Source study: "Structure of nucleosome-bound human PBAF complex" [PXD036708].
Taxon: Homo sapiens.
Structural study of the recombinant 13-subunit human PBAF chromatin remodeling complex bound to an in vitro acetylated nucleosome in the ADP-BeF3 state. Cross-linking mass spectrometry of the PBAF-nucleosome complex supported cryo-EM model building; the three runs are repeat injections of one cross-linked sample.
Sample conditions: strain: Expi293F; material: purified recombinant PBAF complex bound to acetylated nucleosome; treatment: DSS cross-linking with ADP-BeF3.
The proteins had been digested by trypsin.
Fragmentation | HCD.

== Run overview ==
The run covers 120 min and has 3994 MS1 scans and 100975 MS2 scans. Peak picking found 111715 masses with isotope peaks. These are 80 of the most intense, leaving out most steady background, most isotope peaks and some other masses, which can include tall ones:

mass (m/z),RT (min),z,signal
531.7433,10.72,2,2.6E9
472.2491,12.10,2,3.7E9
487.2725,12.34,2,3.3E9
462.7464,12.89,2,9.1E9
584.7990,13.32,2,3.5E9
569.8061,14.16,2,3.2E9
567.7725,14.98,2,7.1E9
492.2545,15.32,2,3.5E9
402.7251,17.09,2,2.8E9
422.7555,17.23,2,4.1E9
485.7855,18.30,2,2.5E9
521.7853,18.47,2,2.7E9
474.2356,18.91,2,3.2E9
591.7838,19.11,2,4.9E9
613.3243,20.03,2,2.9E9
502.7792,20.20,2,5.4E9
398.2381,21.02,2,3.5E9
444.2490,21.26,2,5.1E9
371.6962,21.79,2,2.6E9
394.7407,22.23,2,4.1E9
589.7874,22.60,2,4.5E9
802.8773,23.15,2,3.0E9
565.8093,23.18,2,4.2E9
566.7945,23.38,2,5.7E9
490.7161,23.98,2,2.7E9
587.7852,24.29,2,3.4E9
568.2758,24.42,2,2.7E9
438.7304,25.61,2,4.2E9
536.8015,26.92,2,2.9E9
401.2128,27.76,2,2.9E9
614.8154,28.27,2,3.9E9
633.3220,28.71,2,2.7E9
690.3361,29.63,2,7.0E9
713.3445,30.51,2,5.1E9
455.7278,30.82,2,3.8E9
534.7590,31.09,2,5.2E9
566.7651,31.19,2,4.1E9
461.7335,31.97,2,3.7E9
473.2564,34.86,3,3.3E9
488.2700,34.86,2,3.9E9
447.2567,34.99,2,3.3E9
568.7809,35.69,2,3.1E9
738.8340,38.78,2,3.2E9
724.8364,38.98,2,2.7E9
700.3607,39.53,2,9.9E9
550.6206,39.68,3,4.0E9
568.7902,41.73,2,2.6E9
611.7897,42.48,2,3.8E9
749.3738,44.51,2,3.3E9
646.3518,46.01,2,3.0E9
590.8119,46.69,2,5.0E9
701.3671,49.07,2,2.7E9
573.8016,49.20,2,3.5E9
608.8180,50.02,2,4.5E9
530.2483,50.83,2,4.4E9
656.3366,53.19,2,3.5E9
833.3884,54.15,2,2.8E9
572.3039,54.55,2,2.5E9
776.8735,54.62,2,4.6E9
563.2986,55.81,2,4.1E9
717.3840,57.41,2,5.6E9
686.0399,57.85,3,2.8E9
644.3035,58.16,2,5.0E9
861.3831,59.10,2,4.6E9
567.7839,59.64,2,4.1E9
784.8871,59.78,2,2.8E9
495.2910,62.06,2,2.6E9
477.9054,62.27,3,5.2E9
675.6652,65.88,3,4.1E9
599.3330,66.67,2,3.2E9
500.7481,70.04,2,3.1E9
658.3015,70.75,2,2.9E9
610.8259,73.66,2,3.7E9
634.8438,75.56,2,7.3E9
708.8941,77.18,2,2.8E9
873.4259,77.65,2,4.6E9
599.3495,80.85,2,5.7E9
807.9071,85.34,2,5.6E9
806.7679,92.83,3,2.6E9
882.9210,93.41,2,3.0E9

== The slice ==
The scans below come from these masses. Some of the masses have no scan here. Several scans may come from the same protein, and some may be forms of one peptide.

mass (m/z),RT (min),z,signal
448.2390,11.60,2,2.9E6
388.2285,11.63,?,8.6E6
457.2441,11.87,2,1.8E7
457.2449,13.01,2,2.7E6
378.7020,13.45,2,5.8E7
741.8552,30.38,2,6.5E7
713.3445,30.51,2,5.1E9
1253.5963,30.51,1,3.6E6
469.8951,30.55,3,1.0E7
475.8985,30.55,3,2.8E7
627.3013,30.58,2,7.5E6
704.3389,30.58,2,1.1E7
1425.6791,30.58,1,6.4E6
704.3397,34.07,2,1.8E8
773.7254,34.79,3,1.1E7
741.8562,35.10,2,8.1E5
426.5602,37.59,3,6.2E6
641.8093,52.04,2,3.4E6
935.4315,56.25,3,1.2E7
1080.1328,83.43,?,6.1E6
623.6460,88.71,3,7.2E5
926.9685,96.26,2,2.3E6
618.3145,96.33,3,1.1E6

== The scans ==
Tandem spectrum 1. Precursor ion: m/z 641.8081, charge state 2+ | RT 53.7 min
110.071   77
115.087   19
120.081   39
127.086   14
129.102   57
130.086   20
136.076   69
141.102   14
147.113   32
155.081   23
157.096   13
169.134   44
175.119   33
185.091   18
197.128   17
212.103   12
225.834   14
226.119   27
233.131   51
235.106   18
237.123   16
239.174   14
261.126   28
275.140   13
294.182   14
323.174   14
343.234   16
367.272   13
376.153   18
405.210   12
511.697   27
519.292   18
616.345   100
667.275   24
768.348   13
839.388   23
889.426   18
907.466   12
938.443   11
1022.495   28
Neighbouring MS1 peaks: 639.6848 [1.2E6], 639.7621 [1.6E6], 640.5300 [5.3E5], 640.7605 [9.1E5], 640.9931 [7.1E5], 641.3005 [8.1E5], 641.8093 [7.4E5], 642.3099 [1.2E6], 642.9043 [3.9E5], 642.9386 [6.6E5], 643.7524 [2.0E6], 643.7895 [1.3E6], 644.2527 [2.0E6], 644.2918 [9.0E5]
Fragment annotation: 120.08 is F immonium, 129.10 is y1-H2O, 130.09 is y1-NH3, 136.08 is Y immonium, 147.11 is y1, 197.13 is b2-CH4SO, 226.12 is internal QP, 233.13 is a2, 261.13 is b2, 294.18 is y2, 323.17 is internal QPP, 376.15 is b3, 405.21 is y3-NH3, 519.29 is y4, 616.35 is y5, 667.28 is b5, 907.47 is y7, 1022.50 is y8
Top hit: M(+15.99)LDYQPPQFK (prob. 0.99)

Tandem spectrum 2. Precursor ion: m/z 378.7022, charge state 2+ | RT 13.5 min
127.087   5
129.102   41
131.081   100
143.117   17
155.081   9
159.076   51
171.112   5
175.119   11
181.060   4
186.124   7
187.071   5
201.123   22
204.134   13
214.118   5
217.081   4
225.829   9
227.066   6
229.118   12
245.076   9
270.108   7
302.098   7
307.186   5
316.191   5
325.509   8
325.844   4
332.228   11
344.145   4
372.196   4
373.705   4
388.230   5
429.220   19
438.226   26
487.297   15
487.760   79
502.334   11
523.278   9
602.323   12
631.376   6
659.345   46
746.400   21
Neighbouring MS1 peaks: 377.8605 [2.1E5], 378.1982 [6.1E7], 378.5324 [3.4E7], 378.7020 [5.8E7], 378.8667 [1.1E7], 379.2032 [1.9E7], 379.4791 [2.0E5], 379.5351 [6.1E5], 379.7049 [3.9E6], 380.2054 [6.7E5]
Fragment annotation: 127.09 is a2, 155.08 is b2, 175.12 is y1, 270.11 is b3, 388.23 is y3, 487.30 is y4, 602.32 is y5, 659.35 is y6
Top hit: PGDVNVR (prob. 0.98)

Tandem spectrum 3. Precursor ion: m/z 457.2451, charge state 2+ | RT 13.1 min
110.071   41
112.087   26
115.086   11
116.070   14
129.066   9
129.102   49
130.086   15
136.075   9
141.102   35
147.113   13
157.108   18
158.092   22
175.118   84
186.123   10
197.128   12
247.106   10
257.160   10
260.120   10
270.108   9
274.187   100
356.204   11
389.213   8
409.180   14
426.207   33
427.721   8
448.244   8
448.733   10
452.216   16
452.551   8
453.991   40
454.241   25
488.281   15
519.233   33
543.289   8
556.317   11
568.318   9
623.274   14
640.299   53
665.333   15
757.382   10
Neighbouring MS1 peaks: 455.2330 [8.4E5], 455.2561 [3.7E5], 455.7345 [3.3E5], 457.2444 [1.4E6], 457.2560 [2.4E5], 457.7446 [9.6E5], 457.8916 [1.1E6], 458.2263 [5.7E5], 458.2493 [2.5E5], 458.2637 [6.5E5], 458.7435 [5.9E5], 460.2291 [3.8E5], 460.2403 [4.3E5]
Fragment annotation: 112.09 is R-NH3 immonium, 157.11 is y1-H2O, 158.09 is y1-NH3, 175.12 is y1, 257.16 is y2-NH3, 270.11 is internal PGD, 274.19 is y2, 389.21 is y3, 409.18 is b4-NH3, 426.21 is b4, 448.24 is prec-H2O++, 448.73 is prec-NH3++, 488.28 is y4, 623.27 is b6-NH3, 640.30 is b6, 757.38 is y7
Top hit: RPGDVN(+0.98)VR (prob. 0.99)

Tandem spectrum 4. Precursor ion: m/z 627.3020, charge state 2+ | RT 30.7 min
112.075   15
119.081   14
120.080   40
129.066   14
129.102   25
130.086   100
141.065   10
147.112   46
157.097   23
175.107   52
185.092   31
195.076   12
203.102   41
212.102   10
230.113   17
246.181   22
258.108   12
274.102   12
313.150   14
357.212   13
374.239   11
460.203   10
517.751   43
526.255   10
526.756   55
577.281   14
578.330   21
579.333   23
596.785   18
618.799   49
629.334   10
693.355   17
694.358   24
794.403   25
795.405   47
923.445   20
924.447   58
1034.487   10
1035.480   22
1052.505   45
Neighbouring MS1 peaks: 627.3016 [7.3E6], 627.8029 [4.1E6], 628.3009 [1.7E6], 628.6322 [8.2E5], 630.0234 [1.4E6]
Fragment annotation: 120.08 is F immonium, 129.10 is y1-H2O, 130.09 is y1-NH3, 147.11 is y1, 175.11 is a2, 185.09 is b2-H2O, 203.10 is b2, 212.10 is internal TQ-H2O, 230.11 is internal TQ, 246.18 is y2, 258.11 is internal QE, 274.10 is internal TDG, 313.15 is b3-H2O, 357.21 is y3-NH3, 374.24 is y3, 460.20 is b4, 526.26 is y9++, 578.33 is y5, 693.36 is y6, 794.40 is y7, 923.45 is y8
Top hit: TTQETDGFQVK (prob. 0.99)

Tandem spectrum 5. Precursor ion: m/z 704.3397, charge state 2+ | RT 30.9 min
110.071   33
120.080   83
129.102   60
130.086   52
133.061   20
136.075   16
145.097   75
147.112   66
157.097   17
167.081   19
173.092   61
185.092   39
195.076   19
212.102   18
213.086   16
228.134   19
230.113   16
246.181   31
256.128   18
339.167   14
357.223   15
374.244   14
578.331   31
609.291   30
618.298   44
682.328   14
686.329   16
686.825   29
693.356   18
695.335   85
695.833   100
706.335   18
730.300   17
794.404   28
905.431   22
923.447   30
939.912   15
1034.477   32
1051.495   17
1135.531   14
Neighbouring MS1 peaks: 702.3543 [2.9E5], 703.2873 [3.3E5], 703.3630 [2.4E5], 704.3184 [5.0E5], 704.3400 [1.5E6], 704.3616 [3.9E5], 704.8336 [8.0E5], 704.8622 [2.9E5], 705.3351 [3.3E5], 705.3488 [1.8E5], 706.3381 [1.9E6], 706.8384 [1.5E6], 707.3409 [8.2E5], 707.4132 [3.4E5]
Fragment annotation: 120.08 is F immonium, 129.10 is y1-H2O, 130.09 is y1-NH3, 145.10 is a2, 147.11 is y1, 157.10 is internal T(-18.01)T-CO, 167.08 is internal T(-18.01)T-H2O, 173.09 is b2, 185.09 is internal T(-18.01)T, 212.10 is internal TQ-H2O, 228.13 is a3, 230.11 is internal TQ, 246.18 is y2, 256.13 is b3, 339.17 is b4-H2O, 374.24 is y3, 578.33 is y5, 609.29 is y11-H2O++, 618.30 is y11++, 693.36 is y6, 695.34 is prec-H2O++, 695.83 is prec-NH3++, 794.40 is y7, 905.43 is y8-H2O, 923.45 is y8, 1034.48 is y9-NH3, 1051.50 is y9, 1135.53 is y10-NH3
Top hit: TAT(-18.01)TQETDGFQVK (prob. 0.50); alternatively TATT(-18.01)QETDGFQVK (prob. 0.40)
The peaks do not settle the modification site.

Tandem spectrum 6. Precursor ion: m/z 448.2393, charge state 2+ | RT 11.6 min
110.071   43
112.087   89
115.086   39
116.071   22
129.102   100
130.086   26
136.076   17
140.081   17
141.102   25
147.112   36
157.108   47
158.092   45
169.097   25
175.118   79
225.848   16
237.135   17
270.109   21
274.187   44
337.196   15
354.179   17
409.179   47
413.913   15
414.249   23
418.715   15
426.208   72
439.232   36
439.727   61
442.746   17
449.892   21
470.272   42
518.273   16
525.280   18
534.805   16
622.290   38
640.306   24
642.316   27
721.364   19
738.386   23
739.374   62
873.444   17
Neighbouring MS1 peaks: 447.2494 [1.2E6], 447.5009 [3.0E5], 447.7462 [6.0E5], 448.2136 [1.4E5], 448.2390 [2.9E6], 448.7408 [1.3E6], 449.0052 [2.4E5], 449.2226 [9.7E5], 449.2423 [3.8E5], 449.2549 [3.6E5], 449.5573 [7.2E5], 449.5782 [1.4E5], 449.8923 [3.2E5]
Against scan 3, the neutral mass is about 18.01 Da lighter. Recurring here: that scan's b4, y1 and y2. Shifted by that mass: that scan's b6 to 622.29, y4 to 470.27, y7 to 739.37.
Fragment annotation: 112.09 is R-NH3 immonium, 157.11 is y1-H2O, 158.09 is y1-NH3, 175.12 is y1, 237.14 is b2-NH3, 270.11 is internal PGD, 274.19 is y2, 354.18 is y3-NH3, 409.18 is b4-NH3, 426.21 is b4, 439.23 is prec-H2O++, 439.73 is prec-NH3++, 470.27 is y4, 525.28 is b5, 622.29 is b6, 642.32 is y6, 721.36 is b7, 739.37 is y7
Top hit: RPGDVN(-17.03)VR (prob. 0.90)

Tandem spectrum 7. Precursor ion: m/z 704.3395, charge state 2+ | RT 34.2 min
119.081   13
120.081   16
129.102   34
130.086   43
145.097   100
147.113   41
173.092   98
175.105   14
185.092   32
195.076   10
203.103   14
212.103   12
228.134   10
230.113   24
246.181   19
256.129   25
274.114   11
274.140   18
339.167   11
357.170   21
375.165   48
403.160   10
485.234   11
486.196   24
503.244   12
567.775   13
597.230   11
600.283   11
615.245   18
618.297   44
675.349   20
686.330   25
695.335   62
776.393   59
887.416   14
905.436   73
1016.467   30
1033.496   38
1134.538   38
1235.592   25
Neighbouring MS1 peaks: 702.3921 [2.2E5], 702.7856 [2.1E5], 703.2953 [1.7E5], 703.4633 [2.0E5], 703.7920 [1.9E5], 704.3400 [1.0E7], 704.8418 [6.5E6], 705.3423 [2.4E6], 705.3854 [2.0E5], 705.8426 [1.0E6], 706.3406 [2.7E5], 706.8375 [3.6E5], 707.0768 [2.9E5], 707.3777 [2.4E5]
Fragment annotation: 120.08 is F immonium, 129.10 is y1-H2O, 130.09 is y1-NH3, 145.10 is a2, 147.11 is y1, 173.09 is b2, 185.09 is internal TT-H2O, 203.10 is internal TT, 212.10 is internal TQ-H2O, 228.13 is internal QV, 230.11 is internal TQ, 246.18 is y2, 256.13 is b3-H2O, 274.14 is b3, 403.16 is internal TD(-18.01)GF, 485.23 is b5-H2O, 503.24 is b5, 567.78 is y10++, 618.30 is y11++, 675.35 is y6, 695.34 is prec-H2O++, 776.39 is y7, 887.42 is y8-H2O, 905.44 is y8, 1016.47 is y9-NH3, 1033.50 is y9, 1134.54 is y10, 1235.59 is y11
Top hit: TATTQETD(-18.01)GFQVK (prob. 0.80)

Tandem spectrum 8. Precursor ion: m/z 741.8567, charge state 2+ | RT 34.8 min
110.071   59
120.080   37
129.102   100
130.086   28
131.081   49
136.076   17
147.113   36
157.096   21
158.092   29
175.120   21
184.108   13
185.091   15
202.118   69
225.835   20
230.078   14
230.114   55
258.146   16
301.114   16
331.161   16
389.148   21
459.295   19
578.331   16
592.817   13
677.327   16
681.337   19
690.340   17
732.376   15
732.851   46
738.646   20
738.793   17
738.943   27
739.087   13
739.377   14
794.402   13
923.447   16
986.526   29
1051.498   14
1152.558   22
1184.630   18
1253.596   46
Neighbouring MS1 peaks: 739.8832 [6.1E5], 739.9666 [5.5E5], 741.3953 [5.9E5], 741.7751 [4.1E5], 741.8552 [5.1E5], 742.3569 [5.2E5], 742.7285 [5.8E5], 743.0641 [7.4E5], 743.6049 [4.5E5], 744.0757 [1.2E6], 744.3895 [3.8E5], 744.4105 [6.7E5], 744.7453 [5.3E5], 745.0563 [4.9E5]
Fragment annotation: 120.08 is F immonium, 129.10 is y1-H2O, 130.09 is y1-NH3, 131.08 is a1, 147.11 is y1, 202.12 is a2, 230.11 is b2, 331.16 is b3, 578.33 is y5, 732.85 is prec-H2O++, 794.40 is y7, 923.45 is y8, 1051.50 is y9, 1152.56 is y10, 1253.60 is y11
Top hit: (+57.02)-TATTQETDGFQVK (prob. 0.45)

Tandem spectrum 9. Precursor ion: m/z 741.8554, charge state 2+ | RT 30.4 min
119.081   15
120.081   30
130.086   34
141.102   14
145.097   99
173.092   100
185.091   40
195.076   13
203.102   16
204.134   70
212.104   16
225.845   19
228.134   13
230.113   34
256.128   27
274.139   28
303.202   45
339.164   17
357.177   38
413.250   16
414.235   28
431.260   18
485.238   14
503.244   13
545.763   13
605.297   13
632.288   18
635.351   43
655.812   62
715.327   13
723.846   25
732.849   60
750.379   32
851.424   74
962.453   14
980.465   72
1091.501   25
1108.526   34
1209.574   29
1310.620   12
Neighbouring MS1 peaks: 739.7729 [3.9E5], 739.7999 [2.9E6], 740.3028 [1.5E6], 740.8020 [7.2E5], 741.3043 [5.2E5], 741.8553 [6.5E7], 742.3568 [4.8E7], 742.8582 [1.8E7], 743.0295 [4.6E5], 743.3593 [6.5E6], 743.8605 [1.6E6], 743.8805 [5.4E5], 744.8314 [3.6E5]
Fragment annotation: no assignments
Top hit: unknown

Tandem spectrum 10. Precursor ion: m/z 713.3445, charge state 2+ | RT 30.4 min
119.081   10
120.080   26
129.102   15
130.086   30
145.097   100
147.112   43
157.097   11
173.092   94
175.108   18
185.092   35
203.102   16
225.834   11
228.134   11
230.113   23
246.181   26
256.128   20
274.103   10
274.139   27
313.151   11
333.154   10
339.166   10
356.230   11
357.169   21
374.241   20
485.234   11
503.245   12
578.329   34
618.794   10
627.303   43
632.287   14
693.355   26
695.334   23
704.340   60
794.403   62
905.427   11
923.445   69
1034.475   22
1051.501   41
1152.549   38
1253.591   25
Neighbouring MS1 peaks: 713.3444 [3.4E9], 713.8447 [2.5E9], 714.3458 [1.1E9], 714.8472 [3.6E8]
Against scan 4, this peptide measures about 172.09 Da heavier. Shared peaks include that scan's y1, y2, y3, y5, y6, y7 and y8. Shifted by that mass: that scan's b4 to 632.29 (b6 here).
Fragment annotation: 120.08 is F immonium, 129.10 is y1-H2O, 130.09 is y1-NH3, 145.10 is a2, 147.11 is y1, 173.09 is b2, 175.11 is internal TT-CO, 185.09 is internal TT-H2O, 203.10 is internal TT, 228.13 is internal QV, 230.11 is internal TQ, 246.18 is y2, 256.13 is b3-H2O, 274.10 is internal TDG, 274.14 is b3, 333.15 is internal GFQ, 356.23 is y3-H2O, 374.24 is y3, 485.23 is b5-H2O, 503.25 is b5, 578.33 is y5, 618.79 is y11-NH3++, 627.30 is y11++, 632.29 is b6, 693.36 is y6, 704.34 is prec-H2O++, 794.40 is y7, 905.43 is y8-H2O, 923.45 is y8, 1034.48 is y9-NH3, 1051.50 is y9, 1152.55 is y10, 1253.59 is y11
Top hit: TATTQETDGFQVK (prob. 0.99)

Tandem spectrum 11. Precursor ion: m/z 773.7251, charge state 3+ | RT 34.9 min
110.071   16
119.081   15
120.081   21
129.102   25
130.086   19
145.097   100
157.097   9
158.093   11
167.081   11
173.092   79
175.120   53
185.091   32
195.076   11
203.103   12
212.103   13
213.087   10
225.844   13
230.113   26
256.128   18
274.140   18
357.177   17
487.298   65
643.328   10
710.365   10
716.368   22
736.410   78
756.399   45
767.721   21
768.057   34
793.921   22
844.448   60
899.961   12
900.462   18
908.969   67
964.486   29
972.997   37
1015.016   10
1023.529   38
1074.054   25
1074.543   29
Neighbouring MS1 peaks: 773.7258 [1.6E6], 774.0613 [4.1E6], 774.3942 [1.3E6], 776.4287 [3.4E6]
Against scan 10, the neutral mass is about 893.48 Da heavier. Recurring here: that scan's b2 and b3. Shifted by that mass, divided by the ion's charge: scan 10's y11++ to 1074.05 (y19++ here).
Fragment annotation: 120.08 is F immonium, 145.10 is a2, 158.09 is y1-NH3, 173.09 is b2, 175.12 is y1, 185.09 is internal TT-H2O, 203.10 is internal TT, 212.10 is internal TQ-H2O, 230.11 is internal TQ, 256.13 is b3-H2O, 274.14 is b3, 357.18 is b4-H2O, 487.30 is y4, 716.37 is y19+++, 736.41 is y13++, 756.40 is y7, 767.72 is prec-H2O+++, 768.06 is prec-NH3+++, 793.92 is y14++, 844.45 is y15++, 899.96 is y16-H2O++, 900.46 is y16-NH3++, 908.97 is y16++, 964.49 is y17-NH3++, 973.00 is y17++, 1015.02 is y18-NH3++, 1023.53 is y18++, 1074.05 is y19++
Top hit: TATTQETDGFQVKRPGDVNVR (prob. 0.99)

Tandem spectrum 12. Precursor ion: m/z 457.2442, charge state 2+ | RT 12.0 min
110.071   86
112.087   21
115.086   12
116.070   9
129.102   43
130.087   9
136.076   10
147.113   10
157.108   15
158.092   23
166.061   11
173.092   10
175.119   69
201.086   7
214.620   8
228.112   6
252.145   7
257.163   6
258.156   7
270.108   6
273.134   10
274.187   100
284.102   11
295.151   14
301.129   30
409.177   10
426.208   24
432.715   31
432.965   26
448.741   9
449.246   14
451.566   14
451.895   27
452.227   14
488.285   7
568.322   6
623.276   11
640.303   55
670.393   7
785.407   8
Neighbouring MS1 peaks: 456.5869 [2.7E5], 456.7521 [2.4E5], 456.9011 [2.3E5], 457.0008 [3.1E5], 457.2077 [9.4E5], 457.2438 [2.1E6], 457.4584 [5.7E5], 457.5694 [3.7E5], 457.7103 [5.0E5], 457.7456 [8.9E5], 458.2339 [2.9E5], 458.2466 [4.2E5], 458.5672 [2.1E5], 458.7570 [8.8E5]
The same precursor as scan 3. Recurring here: scan 3's b4, b6, y1, y2 and y4.
Fragment annotation: 112.09 is R-NH3 immonium, 157.11 is y1-H2O, 158.09 is y1-NH3, 175.12 is y1, 257.16 is y2-NH3, 270.11 is internal PGD, 274.19 is y2, 409.18 is b4-NH3, 426.21 is b4, 488.29 is y4, 623.28 is b6-NH3, 640.30 is b6
Top hit: RPGDVN(+0.98)VR (prob. 0.60)

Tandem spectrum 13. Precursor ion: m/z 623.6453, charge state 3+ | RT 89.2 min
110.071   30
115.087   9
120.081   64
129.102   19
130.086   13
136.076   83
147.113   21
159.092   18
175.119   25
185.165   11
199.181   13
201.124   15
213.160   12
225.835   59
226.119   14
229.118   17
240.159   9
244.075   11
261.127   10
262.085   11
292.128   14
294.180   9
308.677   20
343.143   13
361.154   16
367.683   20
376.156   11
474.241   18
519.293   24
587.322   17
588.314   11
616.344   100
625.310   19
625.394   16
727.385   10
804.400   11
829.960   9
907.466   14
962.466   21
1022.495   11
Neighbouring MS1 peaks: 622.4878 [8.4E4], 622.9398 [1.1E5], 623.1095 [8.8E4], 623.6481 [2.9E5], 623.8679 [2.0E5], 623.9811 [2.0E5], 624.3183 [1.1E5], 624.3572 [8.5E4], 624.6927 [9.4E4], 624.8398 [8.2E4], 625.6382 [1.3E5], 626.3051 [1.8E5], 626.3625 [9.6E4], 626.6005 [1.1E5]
Relative to scan 1, the neutral mass is about 586.31 Da heavier. The peaks in common include scan 1's y1, y2, y4, y5, y7 and y8. Moved by the same mass: scan 1's b3 to 962.47 (b8 here).
Fragment annotation: 120.08 is F immonium, 129.10 is y1-H2O, 130.09 is y1-NH3, 136.08 is Y immonium, 147.11 is y1, 185.17 is internal VL-CO, 201.12 is internal TV, 213.16 is internal VL, 226.12 is internal QP, 229.12 is internal LD, 244.08 is b2-H2O, 261.13 is internal LM(+15.99), 262.09 is b2, 292.13 is internal YQ, 294.18 is y2, 308.68 is y5++, 343.14 is b3-H2O, 361.15 is b3, 376.16 is internal M(+15.99)LD, 474.24 is b4, 519.29 is y4, 587.32 is b5, 616.34 is y5, 907.47 is y7, 962.47 is b8, 1022.50 is y8
Top hit: C(+57.02)TVLLM(+15.99)LDYQPPQFK (prob. 0.99)

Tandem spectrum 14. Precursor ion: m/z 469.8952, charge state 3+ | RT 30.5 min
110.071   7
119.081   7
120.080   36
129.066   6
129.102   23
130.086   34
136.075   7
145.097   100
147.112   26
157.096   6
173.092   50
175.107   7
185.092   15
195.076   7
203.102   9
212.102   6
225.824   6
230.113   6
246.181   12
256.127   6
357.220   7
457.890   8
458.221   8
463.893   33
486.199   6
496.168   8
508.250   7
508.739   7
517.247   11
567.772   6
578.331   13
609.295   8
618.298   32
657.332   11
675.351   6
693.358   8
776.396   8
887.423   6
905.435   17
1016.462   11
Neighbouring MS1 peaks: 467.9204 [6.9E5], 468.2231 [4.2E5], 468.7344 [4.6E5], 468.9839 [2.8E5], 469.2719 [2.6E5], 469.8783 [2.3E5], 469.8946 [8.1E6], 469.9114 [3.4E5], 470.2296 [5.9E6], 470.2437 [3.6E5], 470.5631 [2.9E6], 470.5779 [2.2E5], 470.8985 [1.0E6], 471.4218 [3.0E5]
Fragment annotation: 120.08 is F immonium, 129.10 is y1-H2O, 130.09 is y1-NH3, 145.10 is a2, 147.11 is y1, 173.09 is b2, 175.11 is internal TT-CO, 185.09 is internal TT-H2O, 203.10 is internal TT, 212.10 is internal TQ-H2O, 230.11 is internal TQ, 246.18 is y2, 256.13 is b3-H2O, 463.89 is prec-H2O+++, 508.25 is y9-H2O++, 508.74 is y9-NH3++, 517.25 is y9++, 567.77 is y10++, 578.33 is y5, 609.30 is y11-H2O++, 618.30 is y11++, 675.35 is y6-H2O, 693.36 is y6, 776.40 is y7, 887.42 is y8-H2O, 905.44 is y8, 1016.46 is y9-NH3
Top hit: TATTQET(-18.01)DGFQVK (prob. 0.45); alternatively TATTQETD(-18.01)GFQVK (prob. 0.35); alternatively TATTQE(-18.01)TDGFQVK (prob. 0.05)
The peaks do not settle the modification site.

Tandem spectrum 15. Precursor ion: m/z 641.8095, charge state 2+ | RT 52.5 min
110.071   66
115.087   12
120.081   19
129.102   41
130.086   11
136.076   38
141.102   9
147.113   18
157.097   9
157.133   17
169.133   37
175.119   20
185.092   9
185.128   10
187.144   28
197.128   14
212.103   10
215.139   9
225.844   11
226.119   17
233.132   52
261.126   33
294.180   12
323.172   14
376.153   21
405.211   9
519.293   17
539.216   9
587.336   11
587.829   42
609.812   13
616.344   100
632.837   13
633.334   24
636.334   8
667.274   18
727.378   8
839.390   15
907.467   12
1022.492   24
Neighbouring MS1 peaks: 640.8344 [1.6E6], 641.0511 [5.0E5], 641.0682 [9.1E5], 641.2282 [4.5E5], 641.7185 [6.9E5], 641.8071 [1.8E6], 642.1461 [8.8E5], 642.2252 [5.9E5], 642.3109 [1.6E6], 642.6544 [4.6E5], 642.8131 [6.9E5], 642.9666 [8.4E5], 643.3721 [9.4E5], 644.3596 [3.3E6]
The same precursor as scan 1. Shared peaks include scan 1's b3, b5, y1, y2, y4, y5, y7 and y8.
Fragment annotation: 120.08 is F immonium, 129.10 is y1-H2O, 130.09 is y1-NH3, 136.08 is Y immonium, 147.11 is y1, 197.13 is b2-CH4SO, 226.12 is internal QP, 233.13 is a2, 261.13 is b2, 294.18 is y2, 323.17 is internal QPP, 376.15 is b3, 405.21 is y3-NH3, 519.29 is y4, 539.22 is b4, 609.81 is prec-CH4SO++, 616.34 is y5, 667.27 is b5, 727.38 is y6-NH3, 907.47 is y7, 1022.49 is y8
Top hit: M(+15.99)LDYQPPQFK (prob. 0.99)

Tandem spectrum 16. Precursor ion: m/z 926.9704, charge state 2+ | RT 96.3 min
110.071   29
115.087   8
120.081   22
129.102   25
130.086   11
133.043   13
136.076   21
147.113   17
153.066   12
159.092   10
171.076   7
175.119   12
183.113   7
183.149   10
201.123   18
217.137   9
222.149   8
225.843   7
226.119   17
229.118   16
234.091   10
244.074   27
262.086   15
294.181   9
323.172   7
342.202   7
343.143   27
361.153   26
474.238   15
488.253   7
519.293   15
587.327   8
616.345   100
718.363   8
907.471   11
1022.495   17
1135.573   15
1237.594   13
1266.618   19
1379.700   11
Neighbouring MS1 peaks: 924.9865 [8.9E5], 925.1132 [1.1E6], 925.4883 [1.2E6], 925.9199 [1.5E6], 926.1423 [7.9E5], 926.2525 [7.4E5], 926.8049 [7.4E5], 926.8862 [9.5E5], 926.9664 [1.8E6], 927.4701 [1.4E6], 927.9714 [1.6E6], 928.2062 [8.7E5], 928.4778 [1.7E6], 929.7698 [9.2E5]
Relative to scan 13, the neutral mass is about 15.99 Da lighter. Recurring here: that scan's b4, b5, y1, y2, y4, y5, y7 and y8.
Fragment annotation: 120.08 is F immonium, 129.10 is y1-H2O, 130.09 is y1-NH3, 133.04 is a1, 136.08 is Y immonium, 147.11 is y1, 183.11 is internal TV-H2O, 201.12 is internal TV, 226.12 is internal QP, 229.12 is internal LD, 234.09 is a2, 244.07 is b2-H2O, 262.09 is b2, 294.18 is y2, 323.17 is internal QPP, 343.14 is b3-H2O, 361.15 is b3, 474.24 is b4, 519.29 is y4, 587.33 is b5, 616.35 is y5, 718.36 is b6, 907.47 is y7, 1022.50 is y8, 1135.57 is y9, 1237.59 is b10, 1266.62 is y10, 1379.70 is y11
Top hit: C(+57.02)TVLLMLDYQPPQFK (prob. 0.99)

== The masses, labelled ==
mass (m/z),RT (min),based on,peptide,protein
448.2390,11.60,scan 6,RPGDVN(-17.03)VR,SMARCD1
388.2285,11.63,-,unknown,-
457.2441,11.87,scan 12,RPGDVN(+0.98)VR (uncertain),"SMARCD1, if the peptide is right"
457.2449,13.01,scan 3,RPGDVN(+0.98)VR,SMARCD1
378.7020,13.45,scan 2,PGDVNVR,SMARCD1
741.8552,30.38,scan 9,unknown,-
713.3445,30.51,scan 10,TATTQETDGFQVK,SMARCD1
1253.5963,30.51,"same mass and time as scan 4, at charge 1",TTQETDGFQVK,SMARCD1 (or a close relative)
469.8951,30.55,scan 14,TATTQET(-18.01)DGFQVK (site uncertain),SMARCD1
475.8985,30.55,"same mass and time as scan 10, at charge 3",TATTQETDGFQVK,SMARCD1
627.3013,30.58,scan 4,TTQETDGFQVK,SMARCD1 (or a close relative)
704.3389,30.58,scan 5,TAT(-18.01)TQETDGFQVK (site uncertain),SMARCD1
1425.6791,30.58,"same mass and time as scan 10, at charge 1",TATTQETDGFQVK,SMARCD1
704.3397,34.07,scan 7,TATTQETD(-18.01)GFQVK (uncertain),"SMARCD1, if the peptide is right"
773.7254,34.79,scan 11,TATTQETDGFQVKRPGDVNVR,SMARCD1
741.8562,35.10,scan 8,(+57.02)-TATTQETDGFQVK (only a guess),"SMARCD1, if the peptide is right"
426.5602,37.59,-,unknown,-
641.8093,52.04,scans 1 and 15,M(+15.99)LDYQPPQFK,SMARCD1 (or a close relative)
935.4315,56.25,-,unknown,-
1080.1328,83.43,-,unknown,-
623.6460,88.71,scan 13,C(+57.02)TVLLM(+15.99)LDYQPPQFK,SMARCD1
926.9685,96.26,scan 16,C(+57.02)TVLLMLDYQPPQFK,SMARCD1
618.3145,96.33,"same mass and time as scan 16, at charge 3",C(+57.02)TVLLMLDYQPPQFK,SMARCD1

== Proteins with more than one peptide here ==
- Scans 1, 2, 3, 4, 5, 6, 10, 11, 13, 14, 15 and 16: 7 peptides of SWI/SNF-related matrix-associated actin-dependent regulator of chromatin subfamily D member 1 (SMARCD1, Q96GM5). These scans cover residues 261-296 of its 515 residues. 2 of the peptides could also come from a close relative. Scans 7, 8 and 12 may belong here too.